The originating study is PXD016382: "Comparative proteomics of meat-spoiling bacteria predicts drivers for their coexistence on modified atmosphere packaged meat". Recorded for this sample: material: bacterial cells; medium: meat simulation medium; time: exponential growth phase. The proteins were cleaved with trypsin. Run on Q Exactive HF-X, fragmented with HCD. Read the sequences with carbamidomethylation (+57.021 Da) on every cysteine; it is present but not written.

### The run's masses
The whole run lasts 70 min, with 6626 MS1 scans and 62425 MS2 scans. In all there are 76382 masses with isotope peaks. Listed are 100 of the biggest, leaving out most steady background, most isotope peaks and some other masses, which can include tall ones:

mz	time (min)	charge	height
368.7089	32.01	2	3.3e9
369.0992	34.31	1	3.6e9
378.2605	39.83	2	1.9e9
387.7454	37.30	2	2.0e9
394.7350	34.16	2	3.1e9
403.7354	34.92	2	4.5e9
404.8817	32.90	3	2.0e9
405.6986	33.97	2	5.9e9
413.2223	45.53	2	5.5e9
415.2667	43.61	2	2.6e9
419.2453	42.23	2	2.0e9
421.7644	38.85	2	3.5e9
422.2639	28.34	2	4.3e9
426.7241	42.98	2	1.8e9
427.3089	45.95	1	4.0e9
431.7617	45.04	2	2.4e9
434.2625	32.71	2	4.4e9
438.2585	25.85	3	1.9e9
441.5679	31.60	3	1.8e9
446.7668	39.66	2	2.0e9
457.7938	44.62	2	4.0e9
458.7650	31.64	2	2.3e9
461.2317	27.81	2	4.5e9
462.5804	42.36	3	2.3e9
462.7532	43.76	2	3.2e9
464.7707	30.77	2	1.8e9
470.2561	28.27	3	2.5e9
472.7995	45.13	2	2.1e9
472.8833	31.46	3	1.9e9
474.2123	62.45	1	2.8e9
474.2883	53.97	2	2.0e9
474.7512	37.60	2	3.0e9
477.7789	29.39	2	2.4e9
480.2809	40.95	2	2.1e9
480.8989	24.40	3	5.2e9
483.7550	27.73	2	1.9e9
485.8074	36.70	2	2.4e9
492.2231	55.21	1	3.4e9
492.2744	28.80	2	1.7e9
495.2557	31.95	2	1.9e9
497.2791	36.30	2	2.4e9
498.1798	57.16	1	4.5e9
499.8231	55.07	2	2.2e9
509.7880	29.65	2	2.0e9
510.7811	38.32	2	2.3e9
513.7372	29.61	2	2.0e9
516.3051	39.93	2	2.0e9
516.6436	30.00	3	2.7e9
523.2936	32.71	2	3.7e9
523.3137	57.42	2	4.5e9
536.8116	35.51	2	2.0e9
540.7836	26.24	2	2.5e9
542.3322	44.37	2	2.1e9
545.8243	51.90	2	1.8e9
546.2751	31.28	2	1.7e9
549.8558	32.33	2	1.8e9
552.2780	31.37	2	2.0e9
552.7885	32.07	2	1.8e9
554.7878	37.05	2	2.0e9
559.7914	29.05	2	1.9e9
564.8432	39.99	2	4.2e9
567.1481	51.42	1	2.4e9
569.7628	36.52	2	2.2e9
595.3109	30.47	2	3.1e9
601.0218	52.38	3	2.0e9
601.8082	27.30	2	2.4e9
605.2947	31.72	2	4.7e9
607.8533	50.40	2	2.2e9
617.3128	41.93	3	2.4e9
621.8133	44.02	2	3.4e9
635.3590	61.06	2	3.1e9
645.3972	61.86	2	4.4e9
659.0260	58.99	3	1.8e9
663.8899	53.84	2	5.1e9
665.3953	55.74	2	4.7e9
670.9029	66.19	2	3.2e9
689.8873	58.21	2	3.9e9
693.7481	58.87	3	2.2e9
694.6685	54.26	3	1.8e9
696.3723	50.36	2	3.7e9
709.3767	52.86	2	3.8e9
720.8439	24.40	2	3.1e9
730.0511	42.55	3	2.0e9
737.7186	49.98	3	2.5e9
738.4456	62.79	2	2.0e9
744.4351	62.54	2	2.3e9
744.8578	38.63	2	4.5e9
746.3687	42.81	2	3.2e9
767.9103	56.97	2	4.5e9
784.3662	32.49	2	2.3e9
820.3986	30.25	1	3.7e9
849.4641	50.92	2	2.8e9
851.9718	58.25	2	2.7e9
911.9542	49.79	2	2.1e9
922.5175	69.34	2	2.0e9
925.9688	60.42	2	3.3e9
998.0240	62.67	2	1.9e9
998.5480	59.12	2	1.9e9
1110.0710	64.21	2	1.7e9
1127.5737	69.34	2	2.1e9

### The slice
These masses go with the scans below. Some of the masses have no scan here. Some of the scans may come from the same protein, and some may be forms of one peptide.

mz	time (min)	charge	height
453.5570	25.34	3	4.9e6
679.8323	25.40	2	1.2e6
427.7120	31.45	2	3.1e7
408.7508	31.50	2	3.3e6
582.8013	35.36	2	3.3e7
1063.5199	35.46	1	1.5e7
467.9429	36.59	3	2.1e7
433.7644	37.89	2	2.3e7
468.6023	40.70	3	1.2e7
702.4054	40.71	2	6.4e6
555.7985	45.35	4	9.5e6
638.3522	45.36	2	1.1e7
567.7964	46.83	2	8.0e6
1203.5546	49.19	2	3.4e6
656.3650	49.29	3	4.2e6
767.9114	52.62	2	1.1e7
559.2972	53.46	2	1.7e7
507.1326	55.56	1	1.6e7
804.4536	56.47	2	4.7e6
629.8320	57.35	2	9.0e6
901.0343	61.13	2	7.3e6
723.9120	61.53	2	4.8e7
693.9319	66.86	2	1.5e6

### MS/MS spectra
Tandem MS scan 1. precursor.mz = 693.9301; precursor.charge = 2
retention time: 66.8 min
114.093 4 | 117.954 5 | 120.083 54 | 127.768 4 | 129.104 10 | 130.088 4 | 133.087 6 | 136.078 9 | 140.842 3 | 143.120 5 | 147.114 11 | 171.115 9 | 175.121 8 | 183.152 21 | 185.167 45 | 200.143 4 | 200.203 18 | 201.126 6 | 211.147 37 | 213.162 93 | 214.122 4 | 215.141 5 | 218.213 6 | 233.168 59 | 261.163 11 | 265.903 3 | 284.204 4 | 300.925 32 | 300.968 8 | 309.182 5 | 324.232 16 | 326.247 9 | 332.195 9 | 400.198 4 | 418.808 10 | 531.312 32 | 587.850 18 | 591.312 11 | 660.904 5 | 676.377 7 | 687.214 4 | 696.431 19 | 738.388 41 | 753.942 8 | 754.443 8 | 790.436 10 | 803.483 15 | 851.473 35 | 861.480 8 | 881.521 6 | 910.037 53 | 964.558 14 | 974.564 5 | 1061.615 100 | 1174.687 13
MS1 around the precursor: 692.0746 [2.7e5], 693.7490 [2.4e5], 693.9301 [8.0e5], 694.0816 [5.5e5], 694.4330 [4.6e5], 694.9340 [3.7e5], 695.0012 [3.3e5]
Possible identities:
- IVLPLIFSSLER: 0.99
Protein: Energy-coupling factor transporter transmembrane component T (RAK27_03780, A0AAW9JVU4)
Interpreted peaks: F immonium (120.083); y1 (175.121); internal-LP-CO (183.152); a2 (185.167); internal-SL (201.126); internal-LP (211.147); b2 (213.162); internal-IF-CO (233.168); internal-IF (261.163); internal-LPL (324.232); b3 (326.247); y9^2 (531.312); y10^2 (587.850); y5 (591.312); y6 (738.388); y7 (851.473); y8 (964.558); y9 (1061.615); y10 (1174.687)

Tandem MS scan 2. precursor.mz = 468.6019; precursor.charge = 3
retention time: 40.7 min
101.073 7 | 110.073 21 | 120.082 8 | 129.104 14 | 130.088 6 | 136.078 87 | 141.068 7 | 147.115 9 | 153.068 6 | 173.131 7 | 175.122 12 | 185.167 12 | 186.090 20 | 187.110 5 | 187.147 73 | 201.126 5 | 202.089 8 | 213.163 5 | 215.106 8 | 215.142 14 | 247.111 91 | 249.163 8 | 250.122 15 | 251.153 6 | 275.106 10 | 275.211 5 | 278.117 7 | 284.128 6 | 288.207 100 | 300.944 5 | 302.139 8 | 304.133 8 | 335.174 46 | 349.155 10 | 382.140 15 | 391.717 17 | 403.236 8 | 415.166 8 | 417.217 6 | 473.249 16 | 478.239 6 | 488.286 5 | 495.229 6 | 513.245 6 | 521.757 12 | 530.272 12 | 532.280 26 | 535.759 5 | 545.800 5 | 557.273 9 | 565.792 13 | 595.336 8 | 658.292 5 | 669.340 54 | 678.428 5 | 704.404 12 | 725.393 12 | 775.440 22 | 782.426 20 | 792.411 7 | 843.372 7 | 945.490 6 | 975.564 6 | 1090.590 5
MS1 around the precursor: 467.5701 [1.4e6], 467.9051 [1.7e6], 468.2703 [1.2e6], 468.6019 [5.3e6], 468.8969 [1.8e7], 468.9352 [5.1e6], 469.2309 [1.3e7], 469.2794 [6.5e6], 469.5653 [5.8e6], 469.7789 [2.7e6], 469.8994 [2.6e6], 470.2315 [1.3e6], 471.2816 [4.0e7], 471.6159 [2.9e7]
Possible identities:
- TIVDSLASDNIKK: 0.99
Protein: Homoserine dehydrogenase (hdhCP, Q939K9)
Interpreted peaks: y1-H2O (129.104); y1-NH3 (130.088); y1 (147.115); a2 (187.147); b2 (215.142); y2 (275.211); y9^2 (488.286); y10^2 (545.800); y11^2 (595.336); y6 (704.404); y7 (775.440); y9 (975.564); y10 (1090.590)

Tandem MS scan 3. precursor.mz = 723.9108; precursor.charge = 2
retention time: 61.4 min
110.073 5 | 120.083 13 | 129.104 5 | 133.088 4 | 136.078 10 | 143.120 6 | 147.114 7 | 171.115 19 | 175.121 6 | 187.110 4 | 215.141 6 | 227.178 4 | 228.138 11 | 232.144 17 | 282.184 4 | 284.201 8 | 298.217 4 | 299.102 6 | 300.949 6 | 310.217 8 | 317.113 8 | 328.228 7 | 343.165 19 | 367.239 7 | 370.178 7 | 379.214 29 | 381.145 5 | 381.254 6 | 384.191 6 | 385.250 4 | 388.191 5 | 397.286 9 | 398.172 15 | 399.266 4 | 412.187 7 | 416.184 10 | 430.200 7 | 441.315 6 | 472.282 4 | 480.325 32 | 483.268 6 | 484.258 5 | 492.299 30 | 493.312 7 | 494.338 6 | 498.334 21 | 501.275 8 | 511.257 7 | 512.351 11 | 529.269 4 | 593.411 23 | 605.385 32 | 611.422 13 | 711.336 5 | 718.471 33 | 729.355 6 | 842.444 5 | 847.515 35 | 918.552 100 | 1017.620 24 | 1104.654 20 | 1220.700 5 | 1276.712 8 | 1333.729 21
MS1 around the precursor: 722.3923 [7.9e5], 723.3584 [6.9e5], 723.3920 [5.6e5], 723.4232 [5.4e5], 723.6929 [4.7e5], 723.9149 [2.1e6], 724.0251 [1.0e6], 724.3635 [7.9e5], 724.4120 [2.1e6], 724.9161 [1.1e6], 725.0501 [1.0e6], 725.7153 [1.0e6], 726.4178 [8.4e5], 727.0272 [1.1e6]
Possible identities: unassigned

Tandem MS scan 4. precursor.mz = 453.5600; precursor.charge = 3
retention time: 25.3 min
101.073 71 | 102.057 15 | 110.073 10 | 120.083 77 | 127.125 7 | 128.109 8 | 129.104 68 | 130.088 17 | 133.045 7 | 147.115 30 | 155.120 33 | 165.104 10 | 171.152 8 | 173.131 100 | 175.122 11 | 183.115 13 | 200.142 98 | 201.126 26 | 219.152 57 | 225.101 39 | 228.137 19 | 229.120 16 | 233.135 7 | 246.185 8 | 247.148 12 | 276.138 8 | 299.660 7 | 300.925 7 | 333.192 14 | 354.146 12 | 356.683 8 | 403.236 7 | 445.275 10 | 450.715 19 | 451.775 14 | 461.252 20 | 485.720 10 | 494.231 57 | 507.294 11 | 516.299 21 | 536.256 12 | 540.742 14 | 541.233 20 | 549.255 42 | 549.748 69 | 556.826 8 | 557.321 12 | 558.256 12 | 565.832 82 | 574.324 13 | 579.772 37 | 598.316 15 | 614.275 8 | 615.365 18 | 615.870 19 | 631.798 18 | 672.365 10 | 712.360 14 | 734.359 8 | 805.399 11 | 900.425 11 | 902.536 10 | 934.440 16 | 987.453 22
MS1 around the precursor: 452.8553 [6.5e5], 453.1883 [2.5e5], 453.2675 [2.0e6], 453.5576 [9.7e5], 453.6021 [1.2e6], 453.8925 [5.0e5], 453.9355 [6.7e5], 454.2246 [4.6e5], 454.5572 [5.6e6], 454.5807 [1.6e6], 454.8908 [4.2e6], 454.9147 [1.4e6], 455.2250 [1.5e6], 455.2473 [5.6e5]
Possible identities:
- SISHEACEAQVK: 0.90
Protein: M20/M25/M40 family metallo-hydrolase (RAK27_08120, A0AAW9K5U7)
Interpreted peaks: Q immonium (101.073); E immonium (102.057); H immonium (110.073); y1-H2O (129.104); y1-NH3 (130.088); C(cam) immonium (133.045); y1 (147.115); a2 (173.131); b2-H2O (183.115); b2 (201.126); y2 (246.185); internal-SHE (354.146); y9^2 (536.256); y5 (574.324); y10^2 (579.772); y6 (734.359); y7 (805.399); y8 (934.440)

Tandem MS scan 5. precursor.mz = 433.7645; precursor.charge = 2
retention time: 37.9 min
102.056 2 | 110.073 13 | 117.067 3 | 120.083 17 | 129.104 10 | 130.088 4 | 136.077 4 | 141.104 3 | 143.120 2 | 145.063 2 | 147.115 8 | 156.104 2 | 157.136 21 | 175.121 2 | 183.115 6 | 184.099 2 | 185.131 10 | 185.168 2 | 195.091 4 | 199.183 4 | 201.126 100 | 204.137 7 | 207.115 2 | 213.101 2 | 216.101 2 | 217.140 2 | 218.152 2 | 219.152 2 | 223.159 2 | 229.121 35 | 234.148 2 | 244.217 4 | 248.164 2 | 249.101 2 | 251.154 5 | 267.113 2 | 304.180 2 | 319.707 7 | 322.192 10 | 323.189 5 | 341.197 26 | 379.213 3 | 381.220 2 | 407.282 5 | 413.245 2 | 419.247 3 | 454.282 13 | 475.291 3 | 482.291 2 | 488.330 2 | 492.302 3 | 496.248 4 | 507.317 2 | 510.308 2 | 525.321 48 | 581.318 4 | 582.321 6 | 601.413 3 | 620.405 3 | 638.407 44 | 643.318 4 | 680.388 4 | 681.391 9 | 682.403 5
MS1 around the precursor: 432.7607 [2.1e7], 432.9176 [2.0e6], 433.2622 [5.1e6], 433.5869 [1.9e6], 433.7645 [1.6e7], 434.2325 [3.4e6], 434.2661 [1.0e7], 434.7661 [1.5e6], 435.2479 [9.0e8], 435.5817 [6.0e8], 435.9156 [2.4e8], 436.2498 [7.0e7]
Possible identities:
- DLIALHGK: 0.99
Protein: Homoserine dehydrogenase (hdhCP, Q939K9)
Interpreted peaks: H immonium (110.073); y1-H2O (129.104); y1-NH3 (130.088); y1 (147.115); internal-IA-CO (157.136); internal-IA (185.131); internal-HG (195.091); a2 (201.126); y2 (204.137); internal-LH-CO (223.159); b2 (229.121); internal-LH (251.154); y6^2 (319.707); internal-ALH (322.192); y3-H2O (323.189); y3 (341.197); internal-ALHG (379.213); b4 (413.245); y4 (454.282); y5 (525.321); y6 (638.407)

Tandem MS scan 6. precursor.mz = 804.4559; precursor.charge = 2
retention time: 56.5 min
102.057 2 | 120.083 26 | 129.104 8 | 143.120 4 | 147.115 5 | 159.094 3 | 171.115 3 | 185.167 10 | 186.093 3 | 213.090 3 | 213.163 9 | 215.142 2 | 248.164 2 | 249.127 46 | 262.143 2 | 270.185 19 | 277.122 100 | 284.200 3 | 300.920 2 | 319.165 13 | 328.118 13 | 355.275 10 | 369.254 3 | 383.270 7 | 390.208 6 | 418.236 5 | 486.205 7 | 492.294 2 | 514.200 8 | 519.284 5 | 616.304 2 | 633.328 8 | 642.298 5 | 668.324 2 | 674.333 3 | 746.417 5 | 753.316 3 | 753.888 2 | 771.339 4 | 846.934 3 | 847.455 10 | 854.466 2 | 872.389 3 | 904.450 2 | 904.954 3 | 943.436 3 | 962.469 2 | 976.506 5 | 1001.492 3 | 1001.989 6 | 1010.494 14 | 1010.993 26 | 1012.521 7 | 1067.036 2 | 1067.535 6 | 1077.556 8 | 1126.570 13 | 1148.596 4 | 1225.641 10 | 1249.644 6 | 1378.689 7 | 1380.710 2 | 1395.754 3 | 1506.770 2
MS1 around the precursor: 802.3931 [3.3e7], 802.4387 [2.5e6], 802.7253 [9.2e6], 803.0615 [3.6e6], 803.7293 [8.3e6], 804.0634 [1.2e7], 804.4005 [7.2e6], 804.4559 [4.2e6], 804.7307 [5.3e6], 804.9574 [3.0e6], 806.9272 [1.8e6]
Possible identities:
- VLGIVNGTTNFMLTK: 0.99
Protein: Homoserine dehydrogenase (hdhCP, Q939K9)
Interpreted peaks: F immonium (120.083); y1-H2O (129.104); y1 (147.115); a2 (185.167); b2 (213.163); y2 (248.164); b3 (270.185); internal-LGI (284.200); a4 (355.275); b4 (383.270); y4 (492.294); y9 (1012.521); y10 (1126.570); y11 (1225.641); y13 (1395.754)

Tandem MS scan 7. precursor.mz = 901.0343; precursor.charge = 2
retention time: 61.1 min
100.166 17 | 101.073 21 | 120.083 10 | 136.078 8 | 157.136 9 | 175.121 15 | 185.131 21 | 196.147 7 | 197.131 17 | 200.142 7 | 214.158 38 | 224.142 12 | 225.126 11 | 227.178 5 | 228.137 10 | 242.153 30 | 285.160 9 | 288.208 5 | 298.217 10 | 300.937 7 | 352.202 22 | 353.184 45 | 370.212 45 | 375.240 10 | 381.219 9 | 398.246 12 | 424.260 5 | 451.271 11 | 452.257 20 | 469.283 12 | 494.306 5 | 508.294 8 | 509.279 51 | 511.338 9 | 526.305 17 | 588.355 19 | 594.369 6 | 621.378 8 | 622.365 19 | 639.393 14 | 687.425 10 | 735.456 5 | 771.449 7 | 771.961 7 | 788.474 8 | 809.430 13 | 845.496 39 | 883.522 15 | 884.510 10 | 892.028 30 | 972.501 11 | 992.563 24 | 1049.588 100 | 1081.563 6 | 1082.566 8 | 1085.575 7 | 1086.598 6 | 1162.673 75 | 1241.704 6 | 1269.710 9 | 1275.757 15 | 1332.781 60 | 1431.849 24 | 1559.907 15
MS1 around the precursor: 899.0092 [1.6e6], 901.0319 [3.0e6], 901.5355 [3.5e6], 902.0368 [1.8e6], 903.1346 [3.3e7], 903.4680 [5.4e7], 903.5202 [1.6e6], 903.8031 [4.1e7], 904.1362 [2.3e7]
Possible identities:
- QIQVGILGFGTVGSGVIR: 0.99
Protein: Homoserine dehydrogenase (hdhCP, Q939K9)
Interpreted peaks: a1 (101.073); F immonium (120.083); y1 (175.121); internal-QV-CO (200.142); a2 (214.158); b2-H2O (224.142); b2-NH3 (225.126); internal-IL (227.178); internal-QV (228.137); b2 (242.153); internal-QVG (285.160); y2 (288.208); b3-H2O (352.202); b3-NH3 (353.184); b3 (370.212); internal-IQVG (398.246); b4-H2O (451.271); b4-NH3 (452.257); b4 (469.283); b5-H2O (508.294); b5-NH3 (509.279); b5 (526.305); y6 (588.355); b6-H2O (621.378); b6-NH3 (622.365); b6 (639.393); y7 (687.425); b7-NH3 (735.456); y8-NH3 (771.449); y8 (788.474); y9 (845.496); precursor-H2O^2 (892.028); y10 (992.563); y11 (1049.588); y12 (1162.673); y13 (1275.757); y14 (1332.781); y15 (1431.849); y16 (1559.907)

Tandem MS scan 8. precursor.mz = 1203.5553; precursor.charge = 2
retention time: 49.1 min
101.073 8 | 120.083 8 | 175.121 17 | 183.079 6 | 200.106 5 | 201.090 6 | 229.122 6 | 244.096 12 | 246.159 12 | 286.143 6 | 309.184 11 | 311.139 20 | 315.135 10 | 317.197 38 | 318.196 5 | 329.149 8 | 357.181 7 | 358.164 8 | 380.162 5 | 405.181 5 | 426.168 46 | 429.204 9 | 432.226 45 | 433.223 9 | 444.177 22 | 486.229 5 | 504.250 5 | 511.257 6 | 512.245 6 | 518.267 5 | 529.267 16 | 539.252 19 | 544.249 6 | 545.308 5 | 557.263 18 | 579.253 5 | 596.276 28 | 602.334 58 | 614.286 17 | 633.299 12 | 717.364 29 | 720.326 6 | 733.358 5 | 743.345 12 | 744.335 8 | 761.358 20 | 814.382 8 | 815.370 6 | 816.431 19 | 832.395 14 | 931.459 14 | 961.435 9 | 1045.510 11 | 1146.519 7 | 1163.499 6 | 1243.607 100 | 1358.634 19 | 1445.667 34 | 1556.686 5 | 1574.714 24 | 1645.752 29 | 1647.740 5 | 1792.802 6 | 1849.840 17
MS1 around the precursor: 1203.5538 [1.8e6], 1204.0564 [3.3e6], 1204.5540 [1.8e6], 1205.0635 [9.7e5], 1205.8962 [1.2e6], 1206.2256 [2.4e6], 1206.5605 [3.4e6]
Possible identities:
- EAQDLGFAESDPTNDVDGIDAAR: 0.99
Protein: Homoserine dehydrogenase (hdhCP, Q939K9)
Interpreted peaks: Q immonium (101.073); F immonium (120.083); y1 (175.121); b2-H2O (183.079); internal-AQ (200.106); b2 (201.090); internal-DL (229.122); internal-QD (244.096); y2 (246.159); internal-DLG (286.143); b3-H2O (311.139); internal-AQD (315.135); y3 (317.197); b3 (329.149); internal-QDL (357.181); internal-GFAE (405.181); b4-H2O (426.168); y4 (432.226); b4 (444.177); a5 (529.267); b5-H2O (539.252); y5 (545.308); b5 (557.263); b6-H2O (596.276); y6 (602.334); b6 (614.286); y7 (717.364); a7 (733.358); b7-H2O (743.345); b7-NH3 (744.335); b7 (761.358); b8-H2O (814.382); b8-NH3 (815.370); y8 (816.431); b8 (832.395); y9 (931.459); b9 (961.435); y10 (1045.510); b11 (1163.499); y12 (1243.607); y13 (1358.634); y14 (1445.667); y15 (1574.714); y16 (1645.752); y18 (1849.840)

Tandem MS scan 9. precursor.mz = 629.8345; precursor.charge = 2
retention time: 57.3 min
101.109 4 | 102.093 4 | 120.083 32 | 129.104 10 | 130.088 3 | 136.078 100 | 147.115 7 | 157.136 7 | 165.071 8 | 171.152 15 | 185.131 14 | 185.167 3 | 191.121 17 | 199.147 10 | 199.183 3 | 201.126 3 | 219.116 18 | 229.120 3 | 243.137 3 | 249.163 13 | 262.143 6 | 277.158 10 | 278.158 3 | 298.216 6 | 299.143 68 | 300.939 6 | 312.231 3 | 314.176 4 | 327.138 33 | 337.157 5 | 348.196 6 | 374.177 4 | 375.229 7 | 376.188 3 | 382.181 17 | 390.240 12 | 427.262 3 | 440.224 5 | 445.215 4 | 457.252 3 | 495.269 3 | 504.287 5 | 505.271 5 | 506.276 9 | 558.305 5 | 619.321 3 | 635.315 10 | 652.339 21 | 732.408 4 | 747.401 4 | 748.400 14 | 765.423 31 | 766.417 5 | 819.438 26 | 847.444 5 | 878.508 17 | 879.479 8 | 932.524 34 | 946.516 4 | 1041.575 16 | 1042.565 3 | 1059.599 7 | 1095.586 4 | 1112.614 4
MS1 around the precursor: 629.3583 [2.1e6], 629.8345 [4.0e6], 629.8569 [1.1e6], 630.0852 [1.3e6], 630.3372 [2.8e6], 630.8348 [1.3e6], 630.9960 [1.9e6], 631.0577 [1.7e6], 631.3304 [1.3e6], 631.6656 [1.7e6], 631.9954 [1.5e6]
Possible identities:
- YYLAIEMLDK: 0.99
Protein: Homoserine dehydrogenase (hdhCP, Q939K9)
Interpreted peaks: K immonium (101.109); y1-H2O (129.104); y1-NH3 (130.088); Y immonium (136.078); y1 (147.115); internal-LA-CO (157.136); internal-LA (185.131); internal-LD-CO (201.126); internal-LD (229.120); internal-IE (243.137); internal-YL-CO (249.163); y2 (262.143); internal-YL (277.158); internal-LAI (298.216); a2 (299.143); internal-AIE (314.176); b2 (327.138); internal-YLA (348.196); internal-IEM (374.177); y3 (375.229); internal-LAIE (427.262); b3 (440.224); internal-AIEM (445.215); y4 (506.276); y5 (635.315); y6 (748.400); y7 (819.438); y8 (932.524); y9 (1095.586)
Probable second peptide in the scan: FAYLIFDSGVK (2+, m/z 630.34): b2 (219.116); b3 (382.181); y4 (390.240); b4 (495.269); y5 (505.271); y6 (652.339); y7 (765.423); y8 (878.508); y9 (1041.575); y10 (1112.614)

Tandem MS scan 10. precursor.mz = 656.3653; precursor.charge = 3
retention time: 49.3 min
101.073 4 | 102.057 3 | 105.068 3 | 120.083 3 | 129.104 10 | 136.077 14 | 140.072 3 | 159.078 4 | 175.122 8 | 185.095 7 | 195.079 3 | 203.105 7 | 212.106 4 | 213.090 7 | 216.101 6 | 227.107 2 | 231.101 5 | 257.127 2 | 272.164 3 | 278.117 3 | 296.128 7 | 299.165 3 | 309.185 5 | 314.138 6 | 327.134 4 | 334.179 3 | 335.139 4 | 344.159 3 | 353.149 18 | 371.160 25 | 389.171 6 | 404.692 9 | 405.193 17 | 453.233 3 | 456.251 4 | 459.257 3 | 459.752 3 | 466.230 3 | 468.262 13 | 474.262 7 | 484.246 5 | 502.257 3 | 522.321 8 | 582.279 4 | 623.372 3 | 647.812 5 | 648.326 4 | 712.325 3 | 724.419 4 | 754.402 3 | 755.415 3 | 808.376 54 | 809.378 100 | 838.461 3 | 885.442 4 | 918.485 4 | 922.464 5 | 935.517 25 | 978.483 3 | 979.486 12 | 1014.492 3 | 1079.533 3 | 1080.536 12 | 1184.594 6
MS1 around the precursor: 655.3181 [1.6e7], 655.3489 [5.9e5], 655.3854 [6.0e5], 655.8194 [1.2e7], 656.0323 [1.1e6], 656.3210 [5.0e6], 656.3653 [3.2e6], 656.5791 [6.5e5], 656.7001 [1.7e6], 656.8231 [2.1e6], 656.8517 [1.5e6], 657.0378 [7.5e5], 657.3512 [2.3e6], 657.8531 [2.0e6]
Possible identities:
- SQQQLLGYIPNTTPIHR as its M+1 isotope: 0.99
Protein: Energy-coupling factor transporter transmembrane component T (RAK27_03780, A0AAW9JVU4)
Interpreted peaks: Q immonium (101.073); Y immonium (136.077); y1 (175.122); b2 (216.101); b3-NH3 (327.134); b3 (344.159); y8-H2O^2 (459.257); y8-NH3^2 (459.752); y8^2 (468.262); y4 (522.321); y5 (623.372); y6 (724.419); b7 (755.415); y7 (838.461); b8 (918.485); y8 (935.517)

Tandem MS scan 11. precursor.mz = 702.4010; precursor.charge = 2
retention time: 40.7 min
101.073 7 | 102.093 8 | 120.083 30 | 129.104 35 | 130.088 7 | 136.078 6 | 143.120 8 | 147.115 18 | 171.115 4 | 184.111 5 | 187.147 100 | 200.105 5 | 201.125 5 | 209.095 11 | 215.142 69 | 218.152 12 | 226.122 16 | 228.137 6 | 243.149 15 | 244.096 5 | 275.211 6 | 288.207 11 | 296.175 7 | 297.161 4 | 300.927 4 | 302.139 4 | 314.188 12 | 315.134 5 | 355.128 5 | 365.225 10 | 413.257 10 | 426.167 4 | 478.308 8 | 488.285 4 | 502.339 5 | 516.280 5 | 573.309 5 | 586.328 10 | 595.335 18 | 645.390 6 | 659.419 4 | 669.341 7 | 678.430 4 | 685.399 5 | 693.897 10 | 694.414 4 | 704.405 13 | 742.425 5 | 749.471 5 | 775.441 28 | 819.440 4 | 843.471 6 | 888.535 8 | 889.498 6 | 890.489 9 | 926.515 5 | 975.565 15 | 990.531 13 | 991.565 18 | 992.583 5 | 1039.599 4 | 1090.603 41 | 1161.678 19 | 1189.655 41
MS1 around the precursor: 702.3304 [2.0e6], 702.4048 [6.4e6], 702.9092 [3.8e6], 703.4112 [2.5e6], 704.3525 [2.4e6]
Same neutral mass as scan 2, at another charge and at about the same time. The peaks in common include that scan's y1, y2, y6, y7, y9, y9^2, y10 and y11^2.
Possible identities:
- TIVDSLASDNIKK: 0.99
Protein: Homoserine dehydrogenase (hdhCP, Q939K9)
Interpreted peaks: y1-H2O (129.104); y1-NH3 (130.088); y1 (147.115); a2 (187.147); internal-SL (201.125); b2 (215.142); internal-NI (228.137); y2 (275.211); internal-VDS (302.139); y9^2 (488.285); y4 (502.339); b5 (516.280); y11-H2O^2 (586.328); y11^2 (595.335); precursor-NH3^2 (693.897); y6 (704.405); y7 (775.441); y8 (888.535); y9 (975.565); y10 (1090.603); y11 (1189.655)
Probable second peptide in the scan: NKAVNQATVLFAK (2+, m/z 702.42): y2 (218.152); b2 (243.149); b3 (314.188); y3 (365.225); b4 (413.257); y4 (478.308); y6 (678.430); y7 (749.471); b9 (926.515); y9 (991.565); b10 (1039.599); y11 (1161.678)

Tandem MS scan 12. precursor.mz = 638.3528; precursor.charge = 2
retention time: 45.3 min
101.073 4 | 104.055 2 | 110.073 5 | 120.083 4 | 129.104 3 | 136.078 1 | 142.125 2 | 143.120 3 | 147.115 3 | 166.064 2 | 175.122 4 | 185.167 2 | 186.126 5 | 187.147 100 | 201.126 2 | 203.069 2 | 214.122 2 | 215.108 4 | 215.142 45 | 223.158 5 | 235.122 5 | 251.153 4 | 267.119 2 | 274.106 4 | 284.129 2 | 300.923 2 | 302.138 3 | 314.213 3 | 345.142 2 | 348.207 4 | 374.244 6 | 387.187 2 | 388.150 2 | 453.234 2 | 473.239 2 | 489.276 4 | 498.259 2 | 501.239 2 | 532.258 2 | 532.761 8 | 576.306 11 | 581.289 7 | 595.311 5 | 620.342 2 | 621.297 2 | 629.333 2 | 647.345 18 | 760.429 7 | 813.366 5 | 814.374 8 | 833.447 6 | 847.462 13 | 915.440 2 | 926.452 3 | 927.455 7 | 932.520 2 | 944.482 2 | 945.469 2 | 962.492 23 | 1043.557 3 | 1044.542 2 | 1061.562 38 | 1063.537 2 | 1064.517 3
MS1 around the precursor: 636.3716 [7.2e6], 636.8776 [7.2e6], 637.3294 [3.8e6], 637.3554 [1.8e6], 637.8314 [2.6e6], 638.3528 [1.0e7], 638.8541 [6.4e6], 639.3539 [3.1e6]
Against scan 2, the neutral mass is about 128.09 Da lighter. The peaks in common include that scan's b2 and y1. Moved by the same mass: scan 2's y6 to 576.306 (y5 here), y7 to 647.345 (y6 here), y9 to 847.462 (y8 here), y10 to 962.492 (y9 here).
Possible identities:
- TIVDSLASDNIK: 0.99
Protein: Homoserine dehydrogenase (hdhCP, Q939K9)
Interpreted peaks: y1-H2O (129.104); y1 (147.115); a2 (187.147); internal-SL (201.126); internal-DS (203.069); b2 (215.142); internal-ASD (274.106); internal-VDS-H2O (284.129); internal-VDS (302.138); b3 (314.213); y3 (374.244); internal-ASDN (388.150); y9-NH3^2 (473.239); y4 (489.276); b5-H2O (498.259); y5 (576.306); y6-H2O (629.333); y6 (647.345); y7 (760.429); y8 (847.462); y9-H2O (944.482); y9-NH3 (945.469); y9 (962.492); y10-H2O (1043.557); y10-NH3 (1044.542); y10 (1061.562)
Probable second peptide in the scan: IPHISTGDMFR (2+, m/z 637.33): y1 (175.122); b3 (348.207); y3 (453.234); y7 (813.366); y8 (926.452)

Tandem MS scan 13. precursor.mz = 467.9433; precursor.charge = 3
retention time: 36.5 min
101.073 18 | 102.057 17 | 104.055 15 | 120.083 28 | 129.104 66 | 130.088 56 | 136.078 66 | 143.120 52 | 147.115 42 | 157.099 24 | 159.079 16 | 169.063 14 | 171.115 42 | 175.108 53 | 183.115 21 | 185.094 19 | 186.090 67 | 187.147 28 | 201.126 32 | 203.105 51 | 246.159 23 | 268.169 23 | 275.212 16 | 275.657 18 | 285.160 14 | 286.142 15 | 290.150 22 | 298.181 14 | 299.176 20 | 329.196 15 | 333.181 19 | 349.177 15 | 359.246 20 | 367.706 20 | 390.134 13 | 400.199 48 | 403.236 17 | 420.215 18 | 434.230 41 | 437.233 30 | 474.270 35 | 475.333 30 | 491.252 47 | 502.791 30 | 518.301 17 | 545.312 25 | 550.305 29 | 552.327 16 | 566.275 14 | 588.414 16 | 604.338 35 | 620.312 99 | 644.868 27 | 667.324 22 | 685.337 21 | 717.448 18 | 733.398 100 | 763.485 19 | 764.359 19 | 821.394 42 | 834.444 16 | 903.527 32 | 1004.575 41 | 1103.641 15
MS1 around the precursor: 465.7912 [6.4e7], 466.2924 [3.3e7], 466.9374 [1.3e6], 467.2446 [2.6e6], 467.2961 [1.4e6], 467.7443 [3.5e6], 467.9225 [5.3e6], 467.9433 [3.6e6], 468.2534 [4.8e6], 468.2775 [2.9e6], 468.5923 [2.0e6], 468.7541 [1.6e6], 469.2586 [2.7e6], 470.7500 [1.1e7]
Possible identities:
- IGQVTGEEISIKK: 0.99
Protein: Homoserine dehydrogenase (hdhCP, Q939K9)
Interpreted peaks: Q immonium (101.073); E immonium (102.057); y1-H2O (129.104); y1-NH3 (130.088); a2 (143.120); y1 (147.115); b2 (171.115); y2 (275.212); internal-GQV (285.160); b3 (299.176); y4 (475.333); y9^2 (502.791); y10^2 (552.327); y5 (588.414); y12^2 (644.868); y8 (903.527); y9 (1004.575); y10 (1103.641)
Probable second peptide in the scan: RAGDPSTLIAASDK (3+, m/z 467.92): y3 (349.177); b4 (400.199); y4 (420.215); y5 (491.252); y6 (604.338); b7 (685.337)

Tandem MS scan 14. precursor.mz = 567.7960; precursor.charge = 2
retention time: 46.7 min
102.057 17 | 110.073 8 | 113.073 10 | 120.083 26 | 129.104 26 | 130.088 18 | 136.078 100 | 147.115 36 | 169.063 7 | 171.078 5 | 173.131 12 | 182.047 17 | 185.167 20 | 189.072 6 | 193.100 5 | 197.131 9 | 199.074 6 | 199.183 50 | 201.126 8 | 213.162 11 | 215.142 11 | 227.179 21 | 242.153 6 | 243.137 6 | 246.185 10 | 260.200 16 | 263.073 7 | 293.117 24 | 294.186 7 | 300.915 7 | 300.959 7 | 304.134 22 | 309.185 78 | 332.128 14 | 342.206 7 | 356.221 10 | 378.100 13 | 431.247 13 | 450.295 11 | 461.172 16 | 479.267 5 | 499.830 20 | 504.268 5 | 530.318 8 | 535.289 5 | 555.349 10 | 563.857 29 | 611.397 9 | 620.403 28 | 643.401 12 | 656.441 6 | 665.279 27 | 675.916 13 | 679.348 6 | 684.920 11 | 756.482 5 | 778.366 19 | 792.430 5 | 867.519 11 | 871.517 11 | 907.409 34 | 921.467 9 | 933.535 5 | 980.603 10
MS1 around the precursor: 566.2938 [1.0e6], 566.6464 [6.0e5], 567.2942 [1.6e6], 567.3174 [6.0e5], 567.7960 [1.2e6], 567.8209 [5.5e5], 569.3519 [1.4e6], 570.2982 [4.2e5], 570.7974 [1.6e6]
Possible identities:
- DM[Oxidation]DLLVHFK as its M+1 isotope: 0.99
Protein: Homoserine dehydrogenase (hdhCP, Q939K9)
Interpreted peaks: H immonium (110.073); F immonium (120.083); y1-H2O (129.104); y1-NH3 (130.088); y1 (147.115); b2-CH4SO (199.074); b2 (263.073); y2 (294.186); b3 (378.100); y3 (431.247); y4 (530.318); y5 (643.401); y6 (756.482); y7 (871.517)

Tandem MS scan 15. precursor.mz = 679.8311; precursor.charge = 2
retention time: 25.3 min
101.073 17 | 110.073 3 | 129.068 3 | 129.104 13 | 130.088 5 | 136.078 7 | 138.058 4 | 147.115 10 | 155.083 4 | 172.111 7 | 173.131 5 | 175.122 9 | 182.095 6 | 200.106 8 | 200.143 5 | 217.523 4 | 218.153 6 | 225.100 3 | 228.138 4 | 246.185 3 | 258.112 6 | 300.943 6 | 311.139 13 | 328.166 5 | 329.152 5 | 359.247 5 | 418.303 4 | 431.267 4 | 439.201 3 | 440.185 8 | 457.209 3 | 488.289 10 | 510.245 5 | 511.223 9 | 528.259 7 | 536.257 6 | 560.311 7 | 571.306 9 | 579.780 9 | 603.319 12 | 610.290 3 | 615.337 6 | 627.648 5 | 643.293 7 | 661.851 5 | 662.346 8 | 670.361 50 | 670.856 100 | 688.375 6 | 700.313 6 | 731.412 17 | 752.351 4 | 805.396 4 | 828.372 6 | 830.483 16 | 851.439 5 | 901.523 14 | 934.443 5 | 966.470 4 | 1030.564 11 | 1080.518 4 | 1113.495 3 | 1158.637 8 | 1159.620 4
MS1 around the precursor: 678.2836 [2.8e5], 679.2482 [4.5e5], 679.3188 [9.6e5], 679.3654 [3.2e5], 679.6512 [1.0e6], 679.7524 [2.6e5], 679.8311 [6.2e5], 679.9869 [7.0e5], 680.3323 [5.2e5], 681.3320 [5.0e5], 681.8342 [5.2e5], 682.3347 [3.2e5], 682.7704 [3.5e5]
Same neutral mass as scan 4, in a different charge state and at about the same time. Recurring here: that scan's y1, y2, y7, y8 and y9^2.
Possible identities:
- SISHEACEAQVK: 0.90
Protein: M20/M25/M40 family metallo-hydrolase (RAK27_08120, A0AAW9K5U7)
Interpreted peaks: Q immonium (101.073); H immonium (110.073); y1-H2O (129.104); y1-NH3 (130.088); y1 (147.115); a2 (173.131); y2 (246.185); y9^2 (536.257); y7 (805.396); y8 (934.443)
Probable second peptide in the scan: QAQEAVKDEAIR (2+, m/z 679.37): y1 (175.122); b2 (200.106); b3 (328.166); y3 (359.247); b4 (457.209); y4 (488.289); y5 (603.319); y6 (731.412); y7 (830.483); y8 (901.523); y9 (1030.564); y10 (1158.637)

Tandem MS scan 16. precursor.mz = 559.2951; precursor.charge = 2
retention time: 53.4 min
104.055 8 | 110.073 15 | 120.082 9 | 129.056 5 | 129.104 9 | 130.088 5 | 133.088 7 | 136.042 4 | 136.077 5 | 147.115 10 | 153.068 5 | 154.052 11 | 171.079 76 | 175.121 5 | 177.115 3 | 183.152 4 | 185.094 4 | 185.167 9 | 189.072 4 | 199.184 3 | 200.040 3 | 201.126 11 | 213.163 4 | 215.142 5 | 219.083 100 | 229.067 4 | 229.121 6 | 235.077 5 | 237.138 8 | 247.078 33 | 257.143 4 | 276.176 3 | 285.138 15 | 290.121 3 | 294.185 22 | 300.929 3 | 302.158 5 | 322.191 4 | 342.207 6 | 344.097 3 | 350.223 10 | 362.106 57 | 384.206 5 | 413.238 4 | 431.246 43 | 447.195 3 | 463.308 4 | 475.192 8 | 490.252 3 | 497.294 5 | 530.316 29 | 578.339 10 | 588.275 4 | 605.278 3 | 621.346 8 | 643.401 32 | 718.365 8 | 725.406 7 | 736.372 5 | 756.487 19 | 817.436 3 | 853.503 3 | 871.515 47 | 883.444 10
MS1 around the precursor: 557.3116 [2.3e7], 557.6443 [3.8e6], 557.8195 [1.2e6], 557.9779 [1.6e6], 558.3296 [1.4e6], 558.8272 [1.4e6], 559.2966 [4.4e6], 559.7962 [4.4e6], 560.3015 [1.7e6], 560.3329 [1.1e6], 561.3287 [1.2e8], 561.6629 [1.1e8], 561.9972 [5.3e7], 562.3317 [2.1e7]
Possible identities:
- DMDLLVHFK: 0.99
Protein: Homoserine dehydrogenase (hdhCP, Q939K9)
Interpreted peaks: M immonium (104.055); H immonium (110.073); F immonium (120.082); y1-H2O (129.104); y1-NH3 (130.088); y1 (147.115); internal-LV-CO (185.167); internal-DL-CO (201.126); internal-LV (213.163); a2 (219.083); b2-H2O (229.067); internal-DL (229.121); internal-VH (237.138); b2 (247.078); internal-HF-CO (257.143); y2-H2O (276.176); internal-HF (285.138); y2 (294.185); internal-DLL (342.207); b3-H2O (344.097); internal-LVH (350.223); b3 (362.106); internal-VHF (384.206); y3-H2O (413.238); y3 (431.246); a4 (447.195); internal-LLVH (463.308); b4 (475.192); internal-LVHF (497.294); y4 (530.316); b5 (588.275); y5 (643.401); y6 (756.487); y7-H2O (853.503); y7 (871.515)

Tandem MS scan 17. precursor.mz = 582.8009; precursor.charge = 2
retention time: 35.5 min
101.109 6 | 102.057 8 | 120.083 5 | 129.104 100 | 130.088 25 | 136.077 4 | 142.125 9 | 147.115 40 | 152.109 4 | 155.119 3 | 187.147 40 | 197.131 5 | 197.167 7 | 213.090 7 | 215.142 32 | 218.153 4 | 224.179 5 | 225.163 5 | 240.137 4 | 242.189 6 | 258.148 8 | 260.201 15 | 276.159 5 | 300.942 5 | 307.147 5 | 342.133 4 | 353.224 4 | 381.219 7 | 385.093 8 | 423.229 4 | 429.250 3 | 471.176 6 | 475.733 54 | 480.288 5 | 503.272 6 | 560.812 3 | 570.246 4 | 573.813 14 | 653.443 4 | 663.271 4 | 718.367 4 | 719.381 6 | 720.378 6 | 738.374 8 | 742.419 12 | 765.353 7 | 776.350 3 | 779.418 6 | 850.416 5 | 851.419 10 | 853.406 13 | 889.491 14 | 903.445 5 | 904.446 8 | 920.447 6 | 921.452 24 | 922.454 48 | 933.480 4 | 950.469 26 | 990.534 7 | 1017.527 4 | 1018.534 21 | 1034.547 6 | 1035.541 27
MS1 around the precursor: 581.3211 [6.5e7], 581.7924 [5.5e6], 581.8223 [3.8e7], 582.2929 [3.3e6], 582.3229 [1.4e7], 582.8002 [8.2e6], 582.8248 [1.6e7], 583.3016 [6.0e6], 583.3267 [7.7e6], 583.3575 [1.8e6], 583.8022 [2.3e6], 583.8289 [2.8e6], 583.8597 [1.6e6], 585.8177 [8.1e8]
Possible identities:
- LTPDEEVYAK: 0.99
Protein: Homoserine dehydrogenase (hdhCP, Q939K9)
Interpreted peaks: K immonium (101.109); E immonium (102.057); y1-H2O (129.104); y1-NH3 (130.088); Y immonium (136.077); y1 (147.115); a2 (187.147); b2-H2O (197.131); b2 (215.142); y2 (218.153); internal-PDE (342.133); y3 (381.219); internal-PDEE (471.176); y8^2 (475.733); y4 (480.288); internal-PDEEV (570.246); y6 (738.374); y7 (853.406); y8 (950.469)
Probable second peptide in the scan: TIIREEFEK (2+, m/z 582.82): y2 (276.159); y3 (423.229); b6 (742.419); b7 (889.491); b8 (1018.534)

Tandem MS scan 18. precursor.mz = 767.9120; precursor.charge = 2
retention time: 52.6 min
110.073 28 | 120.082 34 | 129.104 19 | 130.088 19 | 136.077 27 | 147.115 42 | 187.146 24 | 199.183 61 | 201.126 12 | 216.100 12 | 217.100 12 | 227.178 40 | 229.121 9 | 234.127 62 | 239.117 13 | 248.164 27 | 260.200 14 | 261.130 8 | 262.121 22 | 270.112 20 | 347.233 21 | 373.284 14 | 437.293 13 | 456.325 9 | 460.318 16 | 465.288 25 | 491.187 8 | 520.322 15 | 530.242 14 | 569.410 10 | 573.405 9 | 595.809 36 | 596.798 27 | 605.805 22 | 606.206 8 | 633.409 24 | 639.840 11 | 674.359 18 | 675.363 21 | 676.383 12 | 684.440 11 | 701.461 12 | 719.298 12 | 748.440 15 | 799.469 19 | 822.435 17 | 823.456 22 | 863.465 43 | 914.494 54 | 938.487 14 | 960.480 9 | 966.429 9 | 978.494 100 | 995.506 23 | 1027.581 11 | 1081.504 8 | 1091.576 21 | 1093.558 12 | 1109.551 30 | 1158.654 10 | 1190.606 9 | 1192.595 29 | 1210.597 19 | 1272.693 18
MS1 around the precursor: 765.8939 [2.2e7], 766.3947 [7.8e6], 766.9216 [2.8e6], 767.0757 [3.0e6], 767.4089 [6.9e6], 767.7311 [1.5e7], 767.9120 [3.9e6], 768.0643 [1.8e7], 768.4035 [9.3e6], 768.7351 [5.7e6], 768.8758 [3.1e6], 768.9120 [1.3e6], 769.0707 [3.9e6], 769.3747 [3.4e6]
Possible identities:
- NFNDDNIQLLVTK as its M+1 isotope: 0.99
Protein: Helix-turn-helix domain-containing protein (RAK27_03615, A0AAW9K1Y2)
Interpreted peaks: F immonium (120.082); y1-H2O (129.104); y1-NH3 (130.088); y1 (147.115); a2 (234.127); y2 (248.164); b2 (262.121); y3 (347.233); y4 (460.318); b4 (491.187); y5 (573.405); y6-NH3 (684.440); y6 (701.461); y10 (1158.654); y11 (1272.693)

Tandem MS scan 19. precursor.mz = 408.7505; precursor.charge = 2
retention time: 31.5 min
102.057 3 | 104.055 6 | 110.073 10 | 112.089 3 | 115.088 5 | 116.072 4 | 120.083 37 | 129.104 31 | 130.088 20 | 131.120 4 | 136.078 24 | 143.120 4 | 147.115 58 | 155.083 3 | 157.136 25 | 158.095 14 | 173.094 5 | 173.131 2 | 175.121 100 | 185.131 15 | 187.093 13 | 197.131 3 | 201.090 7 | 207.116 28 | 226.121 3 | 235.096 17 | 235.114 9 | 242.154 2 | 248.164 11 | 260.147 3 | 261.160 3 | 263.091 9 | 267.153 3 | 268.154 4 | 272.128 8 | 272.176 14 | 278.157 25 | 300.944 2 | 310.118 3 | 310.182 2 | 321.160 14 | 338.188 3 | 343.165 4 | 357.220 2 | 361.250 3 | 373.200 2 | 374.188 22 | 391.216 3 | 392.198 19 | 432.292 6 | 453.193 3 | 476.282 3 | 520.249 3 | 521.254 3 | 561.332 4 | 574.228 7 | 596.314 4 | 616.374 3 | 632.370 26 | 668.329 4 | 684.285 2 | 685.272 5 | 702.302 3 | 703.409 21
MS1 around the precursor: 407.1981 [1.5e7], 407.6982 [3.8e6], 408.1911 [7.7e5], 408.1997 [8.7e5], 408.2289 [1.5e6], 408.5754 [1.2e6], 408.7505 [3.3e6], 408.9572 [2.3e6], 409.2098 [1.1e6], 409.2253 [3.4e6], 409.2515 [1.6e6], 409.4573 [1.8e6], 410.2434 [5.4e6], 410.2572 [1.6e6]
Possible identities:
- LAAEAITK: 0.99
Protein: M20/M25/M40 family metallo-hydrolase (RAK27_08120, A0AAW9K5U7)
Interpreted peaks: E immonium (102.057); y1-H2O (129.104); y1-NH3 (130.088); y1 (147.115); a2 (157.136); b2 (185.131); y2 (248.164); internal-AAE (272.128); internal-AAEA (343.165); y3 (361.250); y4 (432.292); y5 (561.332); y6 (632.370); y7 (703.409)

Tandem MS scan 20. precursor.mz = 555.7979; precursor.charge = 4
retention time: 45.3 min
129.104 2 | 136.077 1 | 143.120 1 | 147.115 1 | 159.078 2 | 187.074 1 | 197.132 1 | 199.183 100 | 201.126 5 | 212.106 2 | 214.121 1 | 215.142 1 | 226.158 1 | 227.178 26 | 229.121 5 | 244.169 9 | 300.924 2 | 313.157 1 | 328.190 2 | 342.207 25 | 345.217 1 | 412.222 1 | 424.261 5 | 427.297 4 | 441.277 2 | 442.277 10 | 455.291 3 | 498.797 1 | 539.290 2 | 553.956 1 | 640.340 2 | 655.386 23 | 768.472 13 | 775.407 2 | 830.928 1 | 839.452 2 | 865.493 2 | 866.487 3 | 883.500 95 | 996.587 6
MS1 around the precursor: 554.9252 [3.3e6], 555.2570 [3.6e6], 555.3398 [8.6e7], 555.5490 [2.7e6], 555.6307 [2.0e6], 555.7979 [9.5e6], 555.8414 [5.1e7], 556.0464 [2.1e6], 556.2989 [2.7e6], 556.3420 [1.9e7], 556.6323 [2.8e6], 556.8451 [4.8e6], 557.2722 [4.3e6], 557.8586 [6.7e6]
Possible identities: no confident match

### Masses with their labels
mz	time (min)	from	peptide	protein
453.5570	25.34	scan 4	SISHEACEAQVK	M20/M25/M40 family metallo-hydrolase (A0AAW9K5U7)
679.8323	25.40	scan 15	SISHEACEAQVK	M20/M25/M40 family metallo-hydrolase (A0AAW9K5U7)
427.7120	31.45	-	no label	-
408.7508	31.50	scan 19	LAAEAITK	M20/M25/M40 family metallo-hydrolase (A0AAW9K5U7)
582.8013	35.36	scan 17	LTPDEEVYAK	hdhCP
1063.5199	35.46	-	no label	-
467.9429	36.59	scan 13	IGQVTGEEISIKK	hdhCP
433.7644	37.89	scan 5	DLIALHGK	hdhCP
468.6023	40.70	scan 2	TIVDSLASDNIKK	hdhCP
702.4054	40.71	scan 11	TIVDSLASDNIKK	hdhCP
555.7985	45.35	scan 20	no label	-
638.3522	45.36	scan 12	TIVDSLASDNIK	hdhCP
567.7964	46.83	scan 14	DM[Oxidation]DLLVHFK as its M+1 isotope	hdhCP
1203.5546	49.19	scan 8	EAQDLGFAESDPTNDVDGIDAAR	hdhCP
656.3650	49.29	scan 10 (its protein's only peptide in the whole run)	SQQQLLGYIPNTTPIHR as its M+1 isotope	Energy-coupling factor transporter transmembrane component T (A0AAW9JVU4) (rests on one peptide)
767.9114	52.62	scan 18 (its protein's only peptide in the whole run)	NFNDDNIQLLVTK as its M+1 isotope	Helix-turn-helix domain-containing protein (A0AAW9K1Y2) (rests on one peptide)
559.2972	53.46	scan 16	DMDLLVHFK	hdhCP
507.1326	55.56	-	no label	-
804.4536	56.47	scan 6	VLGIVNGTTNFMLTK	hdhCP
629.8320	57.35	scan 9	YYLAIEMLDK	hdhCP
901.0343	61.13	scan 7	QIQVGILGFGTVGSGVIR	hdhCP
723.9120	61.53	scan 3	no label	-
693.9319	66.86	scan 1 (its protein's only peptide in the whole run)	IVLPLIFSSLER	Energy-coupling factor transporter transmembrane component T (A0AAW9JVU4) (rests on one peptide)

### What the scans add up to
- Scans 1 and 10: 2 peptides of Energy-coupling factor transporter transmembrane component T (RAK27_03780, A0AAW9JVU4). These scans cover residues 2-18 and 205-216 of its 276 residues.
- Scans 2, 5, 6, 7, 8, 9, 11, 12, 13, 14, 16 and 17: 10 peptides of Homoserine dehydrogenase (hdhCP, Q939K9). These scans cover residues 4-21, 30-42, 107-114, 142-169, 183-205, 340-359 and 416-424 of its 428 residues.
- Scans 4, 15 and 19: 2 peptides of M20/M25/M40 family metallo-hydrolase (RAK27_08120, A0AAW9K5U7). These scans cover residues 249-260 and 299-306 of its 371 residues.